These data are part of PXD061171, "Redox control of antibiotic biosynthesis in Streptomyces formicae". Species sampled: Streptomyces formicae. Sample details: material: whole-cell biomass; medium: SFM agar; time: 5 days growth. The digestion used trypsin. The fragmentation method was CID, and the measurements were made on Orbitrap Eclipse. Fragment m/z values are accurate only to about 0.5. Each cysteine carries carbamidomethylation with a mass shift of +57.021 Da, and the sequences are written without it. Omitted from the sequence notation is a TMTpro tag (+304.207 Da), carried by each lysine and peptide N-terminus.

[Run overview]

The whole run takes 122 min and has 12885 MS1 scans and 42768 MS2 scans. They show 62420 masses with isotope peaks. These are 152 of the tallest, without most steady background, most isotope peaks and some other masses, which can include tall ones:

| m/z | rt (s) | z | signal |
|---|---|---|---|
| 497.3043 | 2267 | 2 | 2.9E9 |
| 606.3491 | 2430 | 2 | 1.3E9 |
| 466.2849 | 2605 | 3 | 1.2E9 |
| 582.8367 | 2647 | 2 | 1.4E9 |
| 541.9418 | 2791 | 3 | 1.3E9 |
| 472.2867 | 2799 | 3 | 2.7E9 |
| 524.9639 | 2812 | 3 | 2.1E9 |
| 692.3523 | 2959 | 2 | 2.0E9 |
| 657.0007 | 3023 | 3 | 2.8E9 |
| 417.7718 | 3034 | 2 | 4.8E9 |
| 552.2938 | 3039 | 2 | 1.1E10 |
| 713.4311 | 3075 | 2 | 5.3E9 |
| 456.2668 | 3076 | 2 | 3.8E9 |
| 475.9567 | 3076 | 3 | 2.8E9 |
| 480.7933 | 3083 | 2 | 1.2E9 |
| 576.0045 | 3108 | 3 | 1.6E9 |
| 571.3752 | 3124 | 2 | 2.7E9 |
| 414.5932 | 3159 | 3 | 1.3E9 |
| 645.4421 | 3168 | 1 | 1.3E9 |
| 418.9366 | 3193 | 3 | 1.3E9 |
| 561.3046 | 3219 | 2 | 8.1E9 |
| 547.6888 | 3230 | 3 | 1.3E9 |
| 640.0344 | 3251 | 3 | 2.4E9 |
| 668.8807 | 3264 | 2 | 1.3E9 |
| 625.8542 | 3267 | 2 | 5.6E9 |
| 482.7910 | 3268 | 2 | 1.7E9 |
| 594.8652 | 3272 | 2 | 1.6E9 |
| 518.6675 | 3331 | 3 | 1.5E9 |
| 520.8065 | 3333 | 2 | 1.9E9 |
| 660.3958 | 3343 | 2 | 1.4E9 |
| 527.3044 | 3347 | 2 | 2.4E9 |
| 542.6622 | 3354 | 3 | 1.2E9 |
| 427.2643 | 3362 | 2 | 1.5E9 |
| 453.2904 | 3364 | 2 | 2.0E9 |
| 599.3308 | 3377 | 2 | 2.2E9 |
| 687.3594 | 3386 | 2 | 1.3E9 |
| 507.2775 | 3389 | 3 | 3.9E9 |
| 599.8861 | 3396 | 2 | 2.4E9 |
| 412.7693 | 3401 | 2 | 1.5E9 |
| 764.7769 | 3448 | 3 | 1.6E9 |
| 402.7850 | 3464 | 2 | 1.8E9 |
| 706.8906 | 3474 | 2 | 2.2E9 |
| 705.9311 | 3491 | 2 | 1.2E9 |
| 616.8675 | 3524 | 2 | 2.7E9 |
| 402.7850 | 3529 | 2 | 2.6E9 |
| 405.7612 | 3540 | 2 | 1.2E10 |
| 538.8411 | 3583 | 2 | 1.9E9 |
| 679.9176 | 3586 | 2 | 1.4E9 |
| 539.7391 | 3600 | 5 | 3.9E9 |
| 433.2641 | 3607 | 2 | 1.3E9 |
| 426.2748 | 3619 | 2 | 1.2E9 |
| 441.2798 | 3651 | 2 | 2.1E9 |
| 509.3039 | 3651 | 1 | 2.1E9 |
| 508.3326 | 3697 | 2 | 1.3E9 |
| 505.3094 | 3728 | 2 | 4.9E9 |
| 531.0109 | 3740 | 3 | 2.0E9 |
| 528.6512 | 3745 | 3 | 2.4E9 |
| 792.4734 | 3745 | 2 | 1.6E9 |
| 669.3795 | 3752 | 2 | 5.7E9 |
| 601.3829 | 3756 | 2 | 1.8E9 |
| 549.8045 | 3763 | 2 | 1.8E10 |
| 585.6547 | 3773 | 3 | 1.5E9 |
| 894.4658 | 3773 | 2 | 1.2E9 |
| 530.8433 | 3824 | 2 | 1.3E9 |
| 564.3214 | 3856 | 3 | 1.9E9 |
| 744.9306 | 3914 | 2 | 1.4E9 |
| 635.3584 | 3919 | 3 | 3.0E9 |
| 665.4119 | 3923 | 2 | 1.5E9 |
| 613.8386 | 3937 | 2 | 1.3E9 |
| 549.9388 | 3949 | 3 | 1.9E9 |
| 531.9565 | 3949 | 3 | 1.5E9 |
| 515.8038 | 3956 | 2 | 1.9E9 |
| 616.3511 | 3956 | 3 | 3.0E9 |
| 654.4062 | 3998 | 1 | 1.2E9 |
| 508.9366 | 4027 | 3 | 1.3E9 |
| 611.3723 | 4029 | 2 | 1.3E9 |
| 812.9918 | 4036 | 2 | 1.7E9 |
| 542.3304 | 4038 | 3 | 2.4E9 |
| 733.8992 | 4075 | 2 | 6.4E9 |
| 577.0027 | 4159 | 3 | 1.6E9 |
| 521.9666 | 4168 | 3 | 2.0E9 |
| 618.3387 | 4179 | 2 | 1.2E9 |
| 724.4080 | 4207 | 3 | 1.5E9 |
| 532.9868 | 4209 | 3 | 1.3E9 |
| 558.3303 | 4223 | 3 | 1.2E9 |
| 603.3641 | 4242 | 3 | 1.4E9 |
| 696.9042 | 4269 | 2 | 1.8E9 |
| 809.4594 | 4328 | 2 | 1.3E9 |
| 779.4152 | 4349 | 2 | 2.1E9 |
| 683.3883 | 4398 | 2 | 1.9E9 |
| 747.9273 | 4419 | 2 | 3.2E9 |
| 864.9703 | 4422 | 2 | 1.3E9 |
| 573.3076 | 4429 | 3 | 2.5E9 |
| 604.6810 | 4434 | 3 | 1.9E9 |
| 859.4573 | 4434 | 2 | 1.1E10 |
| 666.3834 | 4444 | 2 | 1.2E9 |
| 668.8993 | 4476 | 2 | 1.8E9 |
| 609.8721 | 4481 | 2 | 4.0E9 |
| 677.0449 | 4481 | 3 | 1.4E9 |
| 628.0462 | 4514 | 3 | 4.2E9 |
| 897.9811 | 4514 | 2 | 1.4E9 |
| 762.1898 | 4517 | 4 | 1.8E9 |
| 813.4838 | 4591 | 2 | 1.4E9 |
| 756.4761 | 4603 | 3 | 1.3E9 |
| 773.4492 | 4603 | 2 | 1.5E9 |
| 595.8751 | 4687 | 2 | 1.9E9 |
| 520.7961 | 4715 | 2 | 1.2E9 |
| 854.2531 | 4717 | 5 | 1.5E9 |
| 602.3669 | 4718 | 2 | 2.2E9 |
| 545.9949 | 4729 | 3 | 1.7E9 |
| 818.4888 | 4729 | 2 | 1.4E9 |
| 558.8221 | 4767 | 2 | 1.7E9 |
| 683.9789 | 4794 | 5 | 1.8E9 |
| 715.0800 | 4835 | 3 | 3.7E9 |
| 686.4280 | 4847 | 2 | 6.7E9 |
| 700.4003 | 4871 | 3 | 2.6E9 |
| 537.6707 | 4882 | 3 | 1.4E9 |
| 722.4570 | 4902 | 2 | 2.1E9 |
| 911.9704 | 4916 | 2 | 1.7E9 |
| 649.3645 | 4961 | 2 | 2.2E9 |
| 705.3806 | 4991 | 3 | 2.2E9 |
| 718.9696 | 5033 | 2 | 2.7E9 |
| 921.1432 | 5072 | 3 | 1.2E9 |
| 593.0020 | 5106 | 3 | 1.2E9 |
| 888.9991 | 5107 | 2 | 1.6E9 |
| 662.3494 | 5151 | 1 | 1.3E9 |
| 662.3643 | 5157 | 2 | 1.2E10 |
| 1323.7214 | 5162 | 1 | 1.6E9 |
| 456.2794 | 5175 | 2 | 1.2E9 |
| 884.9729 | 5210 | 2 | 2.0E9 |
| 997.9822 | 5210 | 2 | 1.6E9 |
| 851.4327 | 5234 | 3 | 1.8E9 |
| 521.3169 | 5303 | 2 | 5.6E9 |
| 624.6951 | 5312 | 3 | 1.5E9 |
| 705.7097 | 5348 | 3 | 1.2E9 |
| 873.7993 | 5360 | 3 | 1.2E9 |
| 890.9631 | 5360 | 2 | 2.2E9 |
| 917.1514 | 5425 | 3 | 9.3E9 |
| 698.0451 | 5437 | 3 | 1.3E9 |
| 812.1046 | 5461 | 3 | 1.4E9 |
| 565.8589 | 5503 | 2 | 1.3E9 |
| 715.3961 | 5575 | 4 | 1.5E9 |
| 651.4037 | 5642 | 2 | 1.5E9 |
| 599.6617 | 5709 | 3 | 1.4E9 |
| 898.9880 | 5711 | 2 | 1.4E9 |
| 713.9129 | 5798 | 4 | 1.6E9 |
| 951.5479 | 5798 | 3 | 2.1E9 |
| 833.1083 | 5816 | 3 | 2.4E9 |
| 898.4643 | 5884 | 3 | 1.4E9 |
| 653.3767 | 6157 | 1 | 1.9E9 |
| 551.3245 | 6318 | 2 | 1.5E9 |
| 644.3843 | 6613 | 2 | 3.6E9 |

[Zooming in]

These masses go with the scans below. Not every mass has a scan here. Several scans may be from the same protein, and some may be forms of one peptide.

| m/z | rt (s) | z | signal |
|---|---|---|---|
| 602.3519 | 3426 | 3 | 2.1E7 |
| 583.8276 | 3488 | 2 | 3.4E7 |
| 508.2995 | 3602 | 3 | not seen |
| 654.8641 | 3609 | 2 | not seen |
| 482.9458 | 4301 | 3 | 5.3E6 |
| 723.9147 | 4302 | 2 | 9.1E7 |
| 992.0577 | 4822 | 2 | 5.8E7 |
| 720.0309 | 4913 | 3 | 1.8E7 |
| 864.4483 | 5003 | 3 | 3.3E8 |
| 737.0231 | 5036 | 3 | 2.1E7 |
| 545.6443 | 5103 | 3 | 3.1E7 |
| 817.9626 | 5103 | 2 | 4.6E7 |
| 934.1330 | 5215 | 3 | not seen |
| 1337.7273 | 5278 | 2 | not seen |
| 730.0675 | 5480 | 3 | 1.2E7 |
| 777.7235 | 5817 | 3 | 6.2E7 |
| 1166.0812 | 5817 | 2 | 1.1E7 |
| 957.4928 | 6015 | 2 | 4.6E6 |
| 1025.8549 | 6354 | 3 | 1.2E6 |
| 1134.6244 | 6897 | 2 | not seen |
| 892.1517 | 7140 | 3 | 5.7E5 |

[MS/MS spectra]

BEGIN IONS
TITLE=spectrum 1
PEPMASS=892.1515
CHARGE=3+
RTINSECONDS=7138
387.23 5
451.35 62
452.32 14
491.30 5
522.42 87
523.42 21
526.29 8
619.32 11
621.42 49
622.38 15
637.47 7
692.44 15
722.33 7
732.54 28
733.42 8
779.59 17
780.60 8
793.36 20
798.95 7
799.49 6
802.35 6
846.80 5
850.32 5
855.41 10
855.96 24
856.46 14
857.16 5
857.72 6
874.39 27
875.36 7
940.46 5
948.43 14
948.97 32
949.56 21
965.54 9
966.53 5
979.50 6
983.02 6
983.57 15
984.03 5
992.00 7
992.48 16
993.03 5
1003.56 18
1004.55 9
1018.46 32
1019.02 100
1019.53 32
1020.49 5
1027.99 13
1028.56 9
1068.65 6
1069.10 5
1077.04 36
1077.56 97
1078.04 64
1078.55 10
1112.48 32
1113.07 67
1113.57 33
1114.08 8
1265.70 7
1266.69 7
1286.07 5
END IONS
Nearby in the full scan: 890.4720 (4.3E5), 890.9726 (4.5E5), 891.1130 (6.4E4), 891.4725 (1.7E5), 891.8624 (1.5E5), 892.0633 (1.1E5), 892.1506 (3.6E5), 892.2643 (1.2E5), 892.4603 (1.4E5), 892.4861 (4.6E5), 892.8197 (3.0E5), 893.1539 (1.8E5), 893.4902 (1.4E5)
ID: SQVIGTIDFSDEIDASAVAK
Probability: 99%
Fragment assignments:
y1	451.35
y2	522.42
y3	621.42
y4	692.44
y5	779.59
y7	965.54
y17++	1028.56
y18++	1078.04
b3	619.32
b4	732.54
b7	1003.56
b9	1265.70
b12++	798.95
b13++	855.41
b15++	948.97
b16++	992.48
b18++	1077.04
b19++	1113.07
b16-H2O++	983.02
b17-H2O++	1018.46
y1 iso1	452.32
y2 iso1	523.42
y3 iso1	622.38
b4 iso1	733.42
y5 iso1	780.60
y7 iso1	966.53
b7 iso1	1004.55
b9 iso1	1266.69

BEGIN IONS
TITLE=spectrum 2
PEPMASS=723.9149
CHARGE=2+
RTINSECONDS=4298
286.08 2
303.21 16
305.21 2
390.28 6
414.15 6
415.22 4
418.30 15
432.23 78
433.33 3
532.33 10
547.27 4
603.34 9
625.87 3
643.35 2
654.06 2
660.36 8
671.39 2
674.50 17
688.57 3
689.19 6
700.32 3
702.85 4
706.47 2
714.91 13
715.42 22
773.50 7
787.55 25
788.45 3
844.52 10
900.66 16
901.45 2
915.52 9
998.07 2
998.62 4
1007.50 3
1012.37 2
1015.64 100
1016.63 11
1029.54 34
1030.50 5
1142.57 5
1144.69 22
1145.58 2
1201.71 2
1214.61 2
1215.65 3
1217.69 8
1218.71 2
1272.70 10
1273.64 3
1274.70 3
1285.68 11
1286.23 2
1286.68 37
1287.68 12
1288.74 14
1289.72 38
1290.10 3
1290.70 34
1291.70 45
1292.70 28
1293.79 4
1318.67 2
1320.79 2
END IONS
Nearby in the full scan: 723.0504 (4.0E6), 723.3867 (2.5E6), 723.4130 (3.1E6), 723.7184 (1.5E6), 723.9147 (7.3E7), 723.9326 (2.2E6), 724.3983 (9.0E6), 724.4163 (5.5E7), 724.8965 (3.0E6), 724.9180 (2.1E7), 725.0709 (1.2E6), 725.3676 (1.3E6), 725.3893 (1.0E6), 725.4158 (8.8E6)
ID: LNAAILDEGAR
Probability: 99%
Fragment assignments:
y3	303.21
y4	432.23
y5	547.27
y6	660.36
y7	773.50
y8	844.52
y9	915.52
y10	1029.54
b1	418.30
b2	532.33
b3	603.34
b4	674.50
b5	787.55
b6	900.66
b7	1015.64
b8	1144.69
b9	1201.71
b10	1272.70
y6-NH3	643.35
b7-NH3	998.62
a1	390.28
prec-H2O++	714.91
y4 iso1	433.33
b5 iso1	788.45
b7 iso1	1016.63
y10 iso1	1030.50
b8 iso1	1145.58
b10 iso1	1273.64

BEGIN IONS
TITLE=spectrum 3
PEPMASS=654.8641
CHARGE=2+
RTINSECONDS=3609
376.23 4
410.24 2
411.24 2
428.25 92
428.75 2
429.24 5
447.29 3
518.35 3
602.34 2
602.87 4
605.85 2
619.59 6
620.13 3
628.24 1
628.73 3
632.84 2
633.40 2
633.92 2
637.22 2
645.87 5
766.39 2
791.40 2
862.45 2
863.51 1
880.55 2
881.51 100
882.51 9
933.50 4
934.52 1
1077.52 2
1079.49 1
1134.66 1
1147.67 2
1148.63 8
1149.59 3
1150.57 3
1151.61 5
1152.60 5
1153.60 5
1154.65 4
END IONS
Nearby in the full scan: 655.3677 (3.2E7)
ID: AAATFDPVGR
Probability: 99%
Fragment assignments:
y4	428.25
y7	791.40
y8	862.45
y9	933.50
b1	376.23
b2	447.29
b3	518.35
b6	881.51
b9	1134.66
y4-H2O	410.24
y4-NH3	411.24
prec-H2O++	645.87
b6 iso1	882.51
y9 iso1	934.52

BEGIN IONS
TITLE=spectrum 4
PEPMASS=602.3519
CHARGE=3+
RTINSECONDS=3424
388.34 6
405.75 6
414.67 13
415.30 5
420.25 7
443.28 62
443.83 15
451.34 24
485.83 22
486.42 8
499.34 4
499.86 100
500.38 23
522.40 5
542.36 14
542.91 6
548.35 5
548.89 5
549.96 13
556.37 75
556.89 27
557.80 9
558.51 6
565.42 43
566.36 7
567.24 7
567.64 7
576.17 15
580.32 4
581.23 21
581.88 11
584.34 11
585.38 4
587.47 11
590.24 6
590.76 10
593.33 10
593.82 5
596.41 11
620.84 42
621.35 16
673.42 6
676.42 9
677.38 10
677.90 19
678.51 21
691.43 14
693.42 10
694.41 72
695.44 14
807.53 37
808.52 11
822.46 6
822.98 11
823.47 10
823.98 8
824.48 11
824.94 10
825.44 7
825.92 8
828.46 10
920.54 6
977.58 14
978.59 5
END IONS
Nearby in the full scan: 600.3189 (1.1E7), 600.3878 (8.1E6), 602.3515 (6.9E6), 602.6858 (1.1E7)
ID: DVATHGLIENK
Probability: 99%
Fragment assignments:
y1	451.34
y2	565.42
y3	694.41
y4	807.53
y5	920.54
y6	977.58
y10++	693.42
b1	420.25
b3	590.24
b4	691.43
b5	828.46
b5++	414.67
b6++	443.28
b7++	499.86
b8++	556.37
b9++	620.84
b10++	677.90
y2-NH3	548.35
y3-H2O	676.42
y3-NH3	677.38
y7-H2O++	548.89
b4-H2O	673.42
prec-H2O+++	596.41
y2 iso1	566.36
y3 iso1	695.44
y4 iso1	808.52
y6 iso1	978.59

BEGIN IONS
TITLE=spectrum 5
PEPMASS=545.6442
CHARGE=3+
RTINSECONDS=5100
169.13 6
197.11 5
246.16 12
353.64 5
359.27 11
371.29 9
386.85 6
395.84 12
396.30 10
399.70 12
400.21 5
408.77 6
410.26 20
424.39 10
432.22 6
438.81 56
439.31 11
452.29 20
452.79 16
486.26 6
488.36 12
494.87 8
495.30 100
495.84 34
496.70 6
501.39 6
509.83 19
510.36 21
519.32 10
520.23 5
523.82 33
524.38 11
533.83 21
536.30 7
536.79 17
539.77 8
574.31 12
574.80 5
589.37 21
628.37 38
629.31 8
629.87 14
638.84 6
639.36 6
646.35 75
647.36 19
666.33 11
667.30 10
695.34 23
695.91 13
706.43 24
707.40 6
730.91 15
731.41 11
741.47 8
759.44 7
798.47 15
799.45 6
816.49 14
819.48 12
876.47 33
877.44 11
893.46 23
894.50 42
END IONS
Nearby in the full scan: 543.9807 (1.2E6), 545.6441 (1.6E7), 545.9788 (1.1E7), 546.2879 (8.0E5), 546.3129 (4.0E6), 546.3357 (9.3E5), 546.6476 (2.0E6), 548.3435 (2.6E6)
ID: ASWGLGLGTELAR
Probability: 99%
Fragment assignments:
y2	246.16
y3	359.27
y4	488.36
y5	589.37
y6	646.35
y7	759.44
y8	816.49
y8++	408.77
b4	706.43
b5	819.48
b6	876.47
b6++	438.81
b7++	495.30
b8++	523.82
b9++	574.31
b10++	638.84
b11++	695.34
b12++	730.91
y7-H2O	741.47
y8-H2O	798.47
prec-H2O+++	539.77
y6 iso1	647.36
b4 iso1	707.40
b6 iso1	877.44

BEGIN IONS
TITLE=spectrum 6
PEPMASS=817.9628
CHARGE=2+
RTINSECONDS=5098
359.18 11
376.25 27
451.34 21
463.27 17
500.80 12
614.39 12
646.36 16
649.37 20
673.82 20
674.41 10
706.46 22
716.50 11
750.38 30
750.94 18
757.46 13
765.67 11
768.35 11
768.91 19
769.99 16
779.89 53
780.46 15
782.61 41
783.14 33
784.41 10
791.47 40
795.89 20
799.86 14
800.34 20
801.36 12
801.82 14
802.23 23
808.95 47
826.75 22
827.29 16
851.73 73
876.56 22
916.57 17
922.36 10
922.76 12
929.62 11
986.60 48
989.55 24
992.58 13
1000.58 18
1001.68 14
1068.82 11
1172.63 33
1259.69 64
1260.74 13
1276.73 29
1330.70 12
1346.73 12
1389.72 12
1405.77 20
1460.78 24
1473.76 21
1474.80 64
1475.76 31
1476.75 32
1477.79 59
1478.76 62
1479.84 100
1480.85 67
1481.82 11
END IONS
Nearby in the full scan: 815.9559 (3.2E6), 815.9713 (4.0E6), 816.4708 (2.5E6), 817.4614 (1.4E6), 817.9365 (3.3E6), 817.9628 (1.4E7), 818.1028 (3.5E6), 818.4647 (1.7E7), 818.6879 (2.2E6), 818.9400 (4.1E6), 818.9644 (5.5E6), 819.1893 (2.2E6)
The same neutral mass as scan 5, at another charge and at about the same time. Shared peaks include that scan's b4, b6, y3 and y6.
ID: ASWGLGLGTELAR
Probability: 99%
Fragment assignments:
y3	359.18
y6	646.36
y9	929.62
y10	986.60
y11	1172.63
y12	1259.69
b1	376.25
b2	463.27
b3	649.37
b4	706.46
b6	876.56
b7	989.55
b10	1276.73
b11	1389.72
b12	1460.78
a5	791.47
prec-H2O++	808.95
y12 iso1	1260.74

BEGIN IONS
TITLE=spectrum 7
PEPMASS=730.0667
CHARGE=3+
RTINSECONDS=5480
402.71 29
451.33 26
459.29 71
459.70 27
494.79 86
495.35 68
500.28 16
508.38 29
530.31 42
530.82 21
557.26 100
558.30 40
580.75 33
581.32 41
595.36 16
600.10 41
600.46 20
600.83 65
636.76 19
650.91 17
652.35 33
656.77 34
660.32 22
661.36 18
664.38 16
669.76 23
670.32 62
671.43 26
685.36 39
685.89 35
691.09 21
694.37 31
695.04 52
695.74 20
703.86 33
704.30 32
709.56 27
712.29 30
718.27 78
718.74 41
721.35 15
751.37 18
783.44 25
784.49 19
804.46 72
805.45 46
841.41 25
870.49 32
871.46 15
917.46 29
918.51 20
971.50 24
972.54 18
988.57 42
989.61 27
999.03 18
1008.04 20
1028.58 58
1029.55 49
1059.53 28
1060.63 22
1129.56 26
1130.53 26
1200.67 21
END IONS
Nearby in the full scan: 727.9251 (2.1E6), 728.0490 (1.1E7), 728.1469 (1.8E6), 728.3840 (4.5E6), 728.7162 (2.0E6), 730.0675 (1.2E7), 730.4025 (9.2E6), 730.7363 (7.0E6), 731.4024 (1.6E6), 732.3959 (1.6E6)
ID: EALDALAATGTSLLGTSHR
Probability: 99%
Fragment assignments:
y4	500.28
y5	557.26
y6	670.32
y7	783.44
y8	870.49
y9	971.50
y10	1028.58
y11	1129.56
y12	1200.67
y12++	600.83
b5	804.46
b6	917.46
b7	988.57
b8	1059.53
b9++	581.32
b11++	660.32
b12++	703.86
b18++	1008.04
b11-H2O++	650.91
b12-H2O++	694.37
b10-H2O++ or b3-H2O	600.46
y5 iso1	558.30
y6 iso1	671.43
b5 iso1	805.45
y8 iso1	871.46
b6 iso1	918.51
y9 iso1	972.54
b7 iso1	989.61
b8 iso1	1060.63

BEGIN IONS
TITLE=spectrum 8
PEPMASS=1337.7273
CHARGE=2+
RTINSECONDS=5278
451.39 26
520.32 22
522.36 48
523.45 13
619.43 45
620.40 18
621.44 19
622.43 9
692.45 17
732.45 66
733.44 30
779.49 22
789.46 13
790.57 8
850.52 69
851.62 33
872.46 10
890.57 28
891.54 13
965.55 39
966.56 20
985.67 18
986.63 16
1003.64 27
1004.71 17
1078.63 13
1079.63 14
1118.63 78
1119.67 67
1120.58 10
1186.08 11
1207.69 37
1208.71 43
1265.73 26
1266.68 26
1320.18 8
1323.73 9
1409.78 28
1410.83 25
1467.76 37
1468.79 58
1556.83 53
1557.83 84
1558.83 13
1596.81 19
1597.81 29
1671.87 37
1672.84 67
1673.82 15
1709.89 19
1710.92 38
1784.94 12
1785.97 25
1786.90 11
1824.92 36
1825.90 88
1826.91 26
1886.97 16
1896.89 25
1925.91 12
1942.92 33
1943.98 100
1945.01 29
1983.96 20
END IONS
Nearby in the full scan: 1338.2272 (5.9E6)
The same neutral mass as scan 1, at another charge, but 31 min earlier. Recurring here: that scan's b7, b9, y1, y2, y3, y4, y5 and y7.
ID: SQVIGTIDFSDEIDASAVAK
Probability: 99%
Fragment assignments:
y1	451.39
y2	522.36
y3	621.44
y4	692.45
y5	779.49
y6	850.52
y7	965.55
y8	1078.63
y9	1207.69
y11	1409.78
y12	1556.83
y13	1671.87
y14	1784.94
y16	1942.92
b2	520.32
b3	619.43
b4	732.45
b5	789.46
b6	890.57
b7	1003.64
b8	1118.63
b9	1265.73
b11	1467.76
b12	1596.81
b13	1709.89
b14	1824.92
y16-NH3	1925.91
b6-H2O	872.46
b7-H2O	985.67
y2 iso1	523.45
b3 iso1	620.40
y3 iso1	622.43
b4 iso1	733.44
b5 iso1	790.57
y6 iso1	851.62
b6 iso1	891.54
y7 iso1	966.56
b7 iso1	1004.71
b8 iso1	1119.67
b9 iso1	1266.68
y11 iso1	1410.83

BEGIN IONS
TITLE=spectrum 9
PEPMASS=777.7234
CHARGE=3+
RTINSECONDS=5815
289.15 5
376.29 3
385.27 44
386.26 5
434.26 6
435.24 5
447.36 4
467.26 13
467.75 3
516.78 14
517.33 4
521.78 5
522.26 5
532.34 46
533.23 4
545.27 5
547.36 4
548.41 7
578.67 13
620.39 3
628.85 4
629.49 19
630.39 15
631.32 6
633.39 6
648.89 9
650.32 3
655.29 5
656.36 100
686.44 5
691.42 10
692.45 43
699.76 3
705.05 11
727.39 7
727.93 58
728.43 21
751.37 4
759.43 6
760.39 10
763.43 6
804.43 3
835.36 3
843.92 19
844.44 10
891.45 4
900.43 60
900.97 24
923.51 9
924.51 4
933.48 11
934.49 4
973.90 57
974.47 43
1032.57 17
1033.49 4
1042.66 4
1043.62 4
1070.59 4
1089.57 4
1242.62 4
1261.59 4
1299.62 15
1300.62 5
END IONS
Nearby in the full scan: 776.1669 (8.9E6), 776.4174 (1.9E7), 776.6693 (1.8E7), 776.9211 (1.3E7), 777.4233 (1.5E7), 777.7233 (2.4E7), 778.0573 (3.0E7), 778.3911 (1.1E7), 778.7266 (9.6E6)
ID: AAGEGNEVGGDFYDLFPIR
Probability: 99%
Fragment assignments:
y3	385.27
y4	532.34
y6	760.39
y7	923.51
y8	1070.59
y10	1242.62
y11	1299.62
y11++	650.32
b1	376.29
b2	447.36
b4	633.39
b6	804.43
b7	933.48
b7++	467.26
b8	1032.57
b8++	516.78
b9	1089.57
b9++	545.27
b11	1261.59
b12++	705.05
b14++	843.92
b15++	900.43
b16++	973.90
b15-H2O++	891.45
y3 iso1	386.26
y4 iso1	533.23
y7 iso1	924.51
b7 iso1	934.49
b8 iso1	1033.49
y11 iso1	1300.62

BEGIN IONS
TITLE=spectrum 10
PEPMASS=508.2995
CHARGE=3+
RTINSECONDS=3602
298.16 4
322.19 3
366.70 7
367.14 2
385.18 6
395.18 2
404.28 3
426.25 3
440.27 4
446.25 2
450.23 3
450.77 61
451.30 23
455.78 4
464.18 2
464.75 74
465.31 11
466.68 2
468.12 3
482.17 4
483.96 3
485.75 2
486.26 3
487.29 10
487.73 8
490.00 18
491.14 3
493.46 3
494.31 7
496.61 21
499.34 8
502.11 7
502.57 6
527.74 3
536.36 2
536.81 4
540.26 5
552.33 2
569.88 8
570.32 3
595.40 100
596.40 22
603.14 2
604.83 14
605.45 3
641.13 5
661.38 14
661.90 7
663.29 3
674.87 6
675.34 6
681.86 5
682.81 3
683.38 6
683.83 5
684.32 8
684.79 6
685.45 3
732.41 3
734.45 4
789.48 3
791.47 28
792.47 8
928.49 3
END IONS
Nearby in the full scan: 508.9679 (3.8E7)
ID: VVCAGHPLPLR
Probability: 99%
Fragment assignments:
y3	385.18
y5	595.40
y6	732.41
y7	789.48
b1	404.28
b3	663.29
b4	734.45
b5	791.47
b6	928.49
b6++	464.75
b8++	569.88
y5 iso1	596.40
b5 iso1	792.47

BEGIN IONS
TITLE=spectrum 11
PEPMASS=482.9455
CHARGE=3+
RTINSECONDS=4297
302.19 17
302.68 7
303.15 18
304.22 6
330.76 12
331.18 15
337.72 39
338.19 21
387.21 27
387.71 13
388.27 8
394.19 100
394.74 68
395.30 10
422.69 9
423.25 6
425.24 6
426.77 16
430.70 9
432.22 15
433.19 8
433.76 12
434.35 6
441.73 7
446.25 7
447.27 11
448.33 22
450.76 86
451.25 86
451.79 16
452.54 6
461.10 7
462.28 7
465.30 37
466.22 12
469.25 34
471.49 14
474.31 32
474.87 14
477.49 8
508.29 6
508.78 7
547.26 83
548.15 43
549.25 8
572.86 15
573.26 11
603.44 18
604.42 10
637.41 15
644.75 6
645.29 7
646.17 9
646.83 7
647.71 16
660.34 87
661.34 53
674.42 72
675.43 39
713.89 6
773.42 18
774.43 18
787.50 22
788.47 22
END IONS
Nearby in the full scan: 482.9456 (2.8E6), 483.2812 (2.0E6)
Same neutral mass as scan 2, at another charge and at about the same time. Shared peaks include scan 2's b3, b4, b5, y3, y4, y5, y6 and y7.
ID: LNAAILDEGAR
Probability: 99%
Fragment assignments:
y3	303.15
y4	432.22
y5	547.26
y6	660.34
y6++	330.76
y7	773.42
y7++	387.21
y8++	422.69
b3	603.44
b4	674.42
b5	787.50
b5++	394.19
b6++	450.76
b7++	508.29
b8++	572.86
b4 iso1	675.43

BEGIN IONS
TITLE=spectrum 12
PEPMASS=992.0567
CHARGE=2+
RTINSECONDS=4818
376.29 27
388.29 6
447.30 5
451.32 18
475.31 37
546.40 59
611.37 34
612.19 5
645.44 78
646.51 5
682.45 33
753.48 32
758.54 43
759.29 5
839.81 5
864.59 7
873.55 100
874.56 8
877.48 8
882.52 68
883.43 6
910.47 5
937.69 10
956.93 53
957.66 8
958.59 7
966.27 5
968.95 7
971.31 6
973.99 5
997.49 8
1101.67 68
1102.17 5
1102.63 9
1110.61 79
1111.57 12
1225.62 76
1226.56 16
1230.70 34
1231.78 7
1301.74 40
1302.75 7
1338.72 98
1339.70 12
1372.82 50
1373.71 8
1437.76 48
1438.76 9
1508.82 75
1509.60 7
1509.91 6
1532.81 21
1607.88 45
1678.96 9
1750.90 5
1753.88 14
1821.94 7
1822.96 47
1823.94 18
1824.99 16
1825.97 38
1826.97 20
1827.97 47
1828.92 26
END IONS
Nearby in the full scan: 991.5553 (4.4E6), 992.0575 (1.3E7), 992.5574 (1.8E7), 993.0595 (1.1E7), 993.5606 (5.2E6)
ID: AVAVIDLDEAACK
Probability: 80%
Alternative assignments: AVAVLDLDEAACK (prob. 15%)
Leucine and isoleucine cannot be told apart here.
Fragment assignments (best match):
y1	451.32
y2	611.37
y3	682.45
y4	753.48
y5	882.52
y6	997.49
y7	1110.61
y8	1225.62
y9	1338.72
y10	1437.76
y11	1508.82
y12	1607.88
b1	376.29
b2	475.31
b3	546.40
b4	645.44
b5	758.54
b6	873.55
b8	1101.67
b9	1230.70
b10	1301.74
b11	1372.82
b12	1532.81
y5-H2O	864.59
a2	447.30
y2 iso1	612.19
b4 iso1	646.51
b6 iso1	874.56
y5 iso1	883.43
y7 iso1	1111.57
y8 iso1	1226.56
b9 iso1	1231.78
b10 iso1	1302.75
y9 iso1	1339.70
b11 iso1	1373.71
y10 iso1	1438.76

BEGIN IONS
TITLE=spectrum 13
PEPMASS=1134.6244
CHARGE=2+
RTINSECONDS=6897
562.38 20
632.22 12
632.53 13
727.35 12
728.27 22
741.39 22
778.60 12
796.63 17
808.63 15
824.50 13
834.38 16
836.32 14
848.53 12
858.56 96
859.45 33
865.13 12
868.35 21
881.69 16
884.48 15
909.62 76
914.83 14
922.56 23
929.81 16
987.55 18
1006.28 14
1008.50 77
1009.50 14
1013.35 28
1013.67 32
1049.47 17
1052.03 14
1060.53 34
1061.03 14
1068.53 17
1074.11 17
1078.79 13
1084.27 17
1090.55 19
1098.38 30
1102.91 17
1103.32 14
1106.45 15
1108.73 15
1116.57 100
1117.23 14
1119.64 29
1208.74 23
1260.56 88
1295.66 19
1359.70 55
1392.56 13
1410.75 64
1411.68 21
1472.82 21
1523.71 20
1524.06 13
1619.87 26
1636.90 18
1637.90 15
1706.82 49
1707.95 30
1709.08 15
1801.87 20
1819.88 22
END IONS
ID: GSLSFLVEASDLLAGTLDR
Probability: 99%
Fragment assignments:
y6	632.53
y8	858.56
y10	1060.53
y12	1260.56
y13	1359.70
y14	1472.82
y15	1619.87
y16	1706.82
y17	1819.88
b3	562.38
b5	796.63
b6	909.62
b7	1008.50
b9	1208.74
b10	1295.66
b11	1410.75
b12	1523.71
b13	1636.90
y7-H2O	727.35
y17-H2O	1801.87
b5-H2O	778.60
b8-H2O	1119.64
y8 iso1	859.45
b7 iso1	1009.50
b11 iso1	1411.68
b13 iso1	1637.90

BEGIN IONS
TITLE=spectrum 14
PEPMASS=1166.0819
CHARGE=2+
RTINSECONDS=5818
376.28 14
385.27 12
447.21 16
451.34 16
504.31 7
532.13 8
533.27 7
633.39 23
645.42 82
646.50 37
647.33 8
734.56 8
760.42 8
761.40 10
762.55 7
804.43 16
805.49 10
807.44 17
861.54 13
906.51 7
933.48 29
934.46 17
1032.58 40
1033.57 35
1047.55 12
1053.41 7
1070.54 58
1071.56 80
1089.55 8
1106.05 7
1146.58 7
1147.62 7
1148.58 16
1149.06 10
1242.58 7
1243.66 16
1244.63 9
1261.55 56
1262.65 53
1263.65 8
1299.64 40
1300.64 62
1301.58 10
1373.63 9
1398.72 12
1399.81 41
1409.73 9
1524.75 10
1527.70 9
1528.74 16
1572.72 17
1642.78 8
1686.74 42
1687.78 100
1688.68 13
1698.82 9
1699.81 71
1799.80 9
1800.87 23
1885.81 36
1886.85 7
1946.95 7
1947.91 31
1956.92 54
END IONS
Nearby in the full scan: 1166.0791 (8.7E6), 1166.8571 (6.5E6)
Same neutral mass as scan 9, at another charge and at about the same time. The peaks in common include that scan's b8, b9, b11, y3, y6, y8, y10 and y11.
ID: AAGEGNEVGGDFYDLFPIR
Probability: 99%
Fragment assignments:
y3	385.27
y5	645.42
y6	760.42
y8	1070.54
y10	1242.58
y11	1299.64
y12	1398.72
y13	1527.70
y15	1698.82
b1	376.28
b2	447.21
b3	504.31
b4	633.39
b6	804.43
b7	933.48
b8	1032.58
b9	1089.55
b10	1146.58
b11	1261.55
b14	1686.74
b15	1799.80
b16	1946.95
y7-NH3	906.51
y8-NH3	1053.41
b9-H2O	1071.56
b11-H2O	1243.66
y5 iso1	646.50
b6 iso1	805.49
b7 iso1	934.46
b11-H2O iso1	1244.63
b11 iso1	1262.65

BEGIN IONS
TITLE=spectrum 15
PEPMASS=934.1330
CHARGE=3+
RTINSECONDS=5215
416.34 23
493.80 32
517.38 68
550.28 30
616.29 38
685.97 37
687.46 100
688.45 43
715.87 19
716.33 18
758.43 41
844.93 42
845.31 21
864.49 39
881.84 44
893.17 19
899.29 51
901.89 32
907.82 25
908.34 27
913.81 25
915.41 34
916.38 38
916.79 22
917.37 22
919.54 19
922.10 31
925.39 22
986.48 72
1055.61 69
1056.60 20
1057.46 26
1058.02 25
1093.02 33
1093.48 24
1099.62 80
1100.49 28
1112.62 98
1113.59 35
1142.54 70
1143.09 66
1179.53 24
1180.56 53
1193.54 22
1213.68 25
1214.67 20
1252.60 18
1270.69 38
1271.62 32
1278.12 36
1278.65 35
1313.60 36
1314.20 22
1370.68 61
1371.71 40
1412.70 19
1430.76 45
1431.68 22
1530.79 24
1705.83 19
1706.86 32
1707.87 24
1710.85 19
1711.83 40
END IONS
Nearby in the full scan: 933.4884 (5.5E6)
ID: DGAYGFAIGDVCGTGPEAAAVTGLAR
Probability: 99%
Fragment assignments:
y4	416.34
y5	517.38
y6	616.29
y7	687.46
y8	758.43
y11	1055.61
y12	1112.62
y13	1213.68
y14	1270.69
y15	1430.76
y15++	715.87
y19++	908.34
b6	915.41
b8	1099.62
b8++	550.28
b11	1370.68
b12	1530.79
b14++	844.93
b16++	922.10
b19++	1057.46
b20++	1093.02
b21++	1142.54
b22++	1193.54
b24++	1278.12
b25++	1313.60
y15-H2O	1412.70
b15-H2O++	864.49
b7 or b17++	986.48
y7 iso1	688.45
y11 iso1	1056.60
b8 iso1	1100.49
y12 iso1	1113.59
y13 iso1	1214.67
b11 iso1	1371.71
y15 iso1	1431.68

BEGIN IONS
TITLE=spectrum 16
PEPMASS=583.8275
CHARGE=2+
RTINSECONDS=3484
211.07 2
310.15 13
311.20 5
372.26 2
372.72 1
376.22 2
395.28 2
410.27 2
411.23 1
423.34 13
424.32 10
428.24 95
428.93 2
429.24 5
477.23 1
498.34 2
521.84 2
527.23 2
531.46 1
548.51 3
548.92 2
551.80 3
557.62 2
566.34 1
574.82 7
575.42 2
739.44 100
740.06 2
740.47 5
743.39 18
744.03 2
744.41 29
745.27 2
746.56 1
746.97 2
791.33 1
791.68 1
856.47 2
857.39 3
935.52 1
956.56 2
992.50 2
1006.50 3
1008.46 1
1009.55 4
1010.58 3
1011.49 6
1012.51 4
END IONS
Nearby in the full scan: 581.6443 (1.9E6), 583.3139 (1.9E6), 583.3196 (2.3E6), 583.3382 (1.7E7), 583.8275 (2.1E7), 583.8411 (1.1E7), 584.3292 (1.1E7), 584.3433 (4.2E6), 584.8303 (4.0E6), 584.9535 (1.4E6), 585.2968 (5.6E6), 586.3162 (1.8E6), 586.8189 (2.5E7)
Against scan 3, this peptide measures about 142.07 Da lighter. The peaks in common include scan 3's b1 and y4. Shifted by that mass: scan 3's b6 to 739.44 (b4 here).
ID: ATFDPVGR
Probability: 98%
Fragment assignments:
y4	428.24
b1	376.22
b4	739.44
y4-H2O	410.27
prec-H2O++	574.82

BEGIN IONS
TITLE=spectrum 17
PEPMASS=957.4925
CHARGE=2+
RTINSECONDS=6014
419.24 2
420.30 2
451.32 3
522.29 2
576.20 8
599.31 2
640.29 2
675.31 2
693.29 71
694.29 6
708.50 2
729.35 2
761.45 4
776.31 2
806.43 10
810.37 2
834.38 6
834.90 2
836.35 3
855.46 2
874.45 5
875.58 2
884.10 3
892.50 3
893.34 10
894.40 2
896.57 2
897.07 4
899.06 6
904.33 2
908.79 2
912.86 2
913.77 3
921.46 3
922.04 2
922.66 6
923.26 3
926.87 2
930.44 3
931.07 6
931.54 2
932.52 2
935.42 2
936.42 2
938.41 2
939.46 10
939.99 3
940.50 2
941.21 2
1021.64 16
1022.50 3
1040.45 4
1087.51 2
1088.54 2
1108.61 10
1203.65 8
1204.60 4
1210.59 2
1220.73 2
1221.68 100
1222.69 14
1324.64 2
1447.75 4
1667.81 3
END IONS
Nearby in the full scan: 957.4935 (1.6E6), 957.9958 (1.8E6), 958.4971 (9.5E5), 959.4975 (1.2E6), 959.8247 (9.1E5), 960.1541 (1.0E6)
ID: EGVGNLFSLPEGYEV
Probability: 99%
Fragment assignments:
y6	693.29
y7	806.43
y8	893.34
y9	1040.45
b5	761.45
b6	874.45
b7	1021.64
b8	1108.61
b9	1221.68
b11	1447.75
b13	1667.81
b9-H2O	1203.65
y6 iso1	694.29
b6 iso1	875.58
y8 iso1	894.40
b9 iso1	1222.69

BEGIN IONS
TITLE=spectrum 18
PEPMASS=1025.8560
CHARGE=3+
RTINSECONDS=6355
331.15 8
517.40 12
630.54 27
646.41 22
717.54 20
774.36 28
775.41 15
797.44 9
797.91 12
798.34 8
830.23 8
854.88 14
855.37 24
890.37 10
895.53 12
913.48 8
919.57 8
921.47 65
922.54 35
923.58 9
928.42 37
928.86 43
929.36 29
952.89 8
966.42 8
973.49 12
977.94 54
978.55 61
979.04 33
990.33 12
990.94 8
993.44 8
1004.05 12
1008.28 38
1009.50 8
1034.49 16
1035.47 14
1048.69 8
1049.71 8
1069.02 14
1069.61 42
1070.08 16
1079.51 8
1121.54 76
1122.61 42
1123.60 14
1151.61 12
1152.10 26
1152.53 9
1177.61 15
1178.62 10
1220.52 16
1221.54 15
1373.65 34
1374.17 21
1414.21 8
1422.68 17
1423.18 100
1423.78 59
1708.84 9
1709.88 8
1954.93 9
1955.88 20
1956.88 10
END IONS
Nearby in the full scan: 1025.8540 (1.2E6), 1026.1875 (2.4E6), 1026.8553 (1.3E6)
ID: LVLSPYAETDEADFVSLFQDEAVGR
Probability: 99%
Fragment assignments:
y3	331.15
y6	646.41
y7	774.36
y8	921.47
y9	1034.49
y10	1121.54
y11	1220.52
b2	517.40
b3	630.54
b4	717.54
b7	1048.69
b8	1177.61
b12++	797.91
b13	1708.84
b13++	855.37
b14++	928.86
b15	1954.93
b15++	977.94
b18++	1151.61
b22++	1373.65
b23++	1423.18
b14-H2O++	919.57
b17-H2O++	1069.02
y7 iso1	775.41
y8 iso1	922.54
y10 iso1	1122.61
b8 iso1	1178.62
y11 iso1	1221.54
b13 iso1	1709.88

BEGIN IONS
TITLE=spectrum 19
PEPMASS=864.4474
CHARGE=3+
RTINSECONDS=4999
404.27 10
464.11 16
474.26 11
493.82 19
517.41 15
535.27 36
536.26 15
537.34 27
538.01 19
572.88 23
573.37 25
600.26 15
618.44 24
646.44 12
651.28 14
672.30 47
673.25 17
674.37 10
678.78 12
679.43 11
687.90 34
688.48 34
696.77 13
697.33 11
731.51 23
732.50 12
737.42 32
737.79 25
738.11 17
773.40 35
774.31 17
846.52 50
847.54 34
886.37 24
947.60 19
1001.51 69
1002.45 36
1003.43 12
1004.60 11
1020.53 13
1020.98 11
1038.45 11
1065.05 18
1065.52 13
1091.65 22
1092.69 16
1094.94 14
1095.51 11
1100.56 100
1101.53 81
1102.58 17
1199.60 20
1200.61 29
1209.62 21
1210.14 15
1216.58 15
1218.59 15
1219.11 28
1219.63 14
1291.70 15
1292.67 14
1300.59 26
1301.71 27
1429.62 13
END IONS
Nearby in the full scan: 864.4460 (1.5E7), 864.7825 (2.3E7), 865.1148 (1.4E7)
ID: VLTIDTGSAETVVDLTHACER
Probability: 99%
Fragment assignments:
y3	464.11
y4	535.27
y5	672.30
y6	773.40
y7	886.37
y8	1001.51
y9	1100.56
y10	1199.60
y10++	600.26
y11	1300.59
y12	1429.62
b1	404.27
b2	517.41
b3	618.44
b4	731.51
b5	846.52
b6	947.60
b8	1091.65
b10	1291.70
b10++	646.44
b18++	1065.05
b11-H2O++	687.90
b12-H2O++	737.42
y4 iso1	536.26
y5 iso1	673.25
b4 iso1	732.50
y6 iso1	774.31
b5 iso1	847.54
y8 iso1	1002.45
b8 iso1	1092.69
y9 iso1	1101.53
b10 iso1	1292.67

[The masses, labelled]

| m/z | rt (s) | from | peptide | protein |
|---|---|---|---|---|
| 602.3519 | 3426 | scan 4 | DVATHGLIENK | serC |
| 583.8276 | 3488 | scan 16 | ATFDPVGR | Regulatory protein (A0A291QHH1) |
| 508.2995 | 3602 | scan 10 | VVCAGHPLPLR | Regulatory protein (A0A291QHH1) |
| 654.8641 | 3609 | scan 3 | AAATFDPVGR | Regulatory protein (A0A291QHH1) |
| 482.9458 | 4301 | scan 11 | LNAAILDEGAR | Regulatory protein (A0A291QHH1) |
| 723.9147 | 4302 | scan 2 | LNAAILDEGAR | Regulatory protein (A0A291QHH1) |
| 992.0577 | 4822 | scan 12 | AVAVIDLDEAACK (I or L uncertain) | 3-oxoacyl-[acyl-carrier protein] reductase (A0A291Q3K5) |
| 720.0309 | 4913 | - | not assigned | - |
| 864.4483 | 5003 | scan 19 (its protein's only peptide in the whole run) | VLTIDTGSAETVVDLTHACER | UPF0047 protein Bsu YugU (A0A291Q1X1) (rests on one peptide) |
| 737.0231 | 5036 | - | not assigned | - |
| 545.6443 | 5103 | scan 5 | ASWGLGLGTELAR | GCN5-related N-acetyltransferase (A0A291QIS5) |
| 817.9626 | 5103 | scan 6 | ASWGLGLGTELAR | GCN5-related N-acetyltransferase (A0A291QIS5) |
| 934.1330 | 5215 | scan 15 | DGAYGFAIGDVCGTGPEAAAVTGLAR | Regulatory protein (A0A291QHH1) |
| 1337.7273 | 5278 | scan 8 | SQVIGTIDFSDEIDASAVAK | serC |
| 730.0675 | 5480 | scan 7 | EALDALAATGTSLLGTSHR | serC |
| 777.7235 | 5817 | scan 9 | AAGEGNEVGGDFYDLFPIR | Regulatory protein (A0A291QHH1) |
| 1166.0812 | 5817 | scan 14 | AAGEGNEVGGDFYDLFPIR | Regulatory protein (A0A291QHH1) |
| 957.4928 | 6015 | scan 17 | EGVGNLFSLPEGYEV | serC |
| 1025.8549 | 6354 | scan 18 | LVLSPYAETDEADFVSLFQDEAVGR | GCN5-related N-acetyltransferase (A0A291QIS5) |
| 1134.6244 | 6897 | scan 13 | GSLSFLVEASDLLAGTLDR | Regulatory protein (A0A291QHH1) |
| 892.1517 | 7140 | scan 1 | SQVIGTIDFSDEIDASAVAK | serC |

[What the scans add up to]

- Scans 1, 4, 7, 8 and 17: 4 peptides of Phosphoserine aminotransferase (serC, A0A291QAX7). These scans cover residues 27-45, 58-72, 84-94 and 305-324 of its 372 residues.
- Scans 2, 3, 9, 10, 11, 13, 14, 15 and 16: 7 peptides of Regulatory protein (KY5_5875c, A0A291QHH1). These scans cover residues 6-15, 444-462, 658-702, 722-732 and 755-765 of its 873 residues.
- Scans 5, 6 and 18: 2 peptides of GCN5-related N-acetyltransferase (KY5_6335c, A0A291QIS5). These scans cover residues 10-34 and 100-112 of its 175 residues.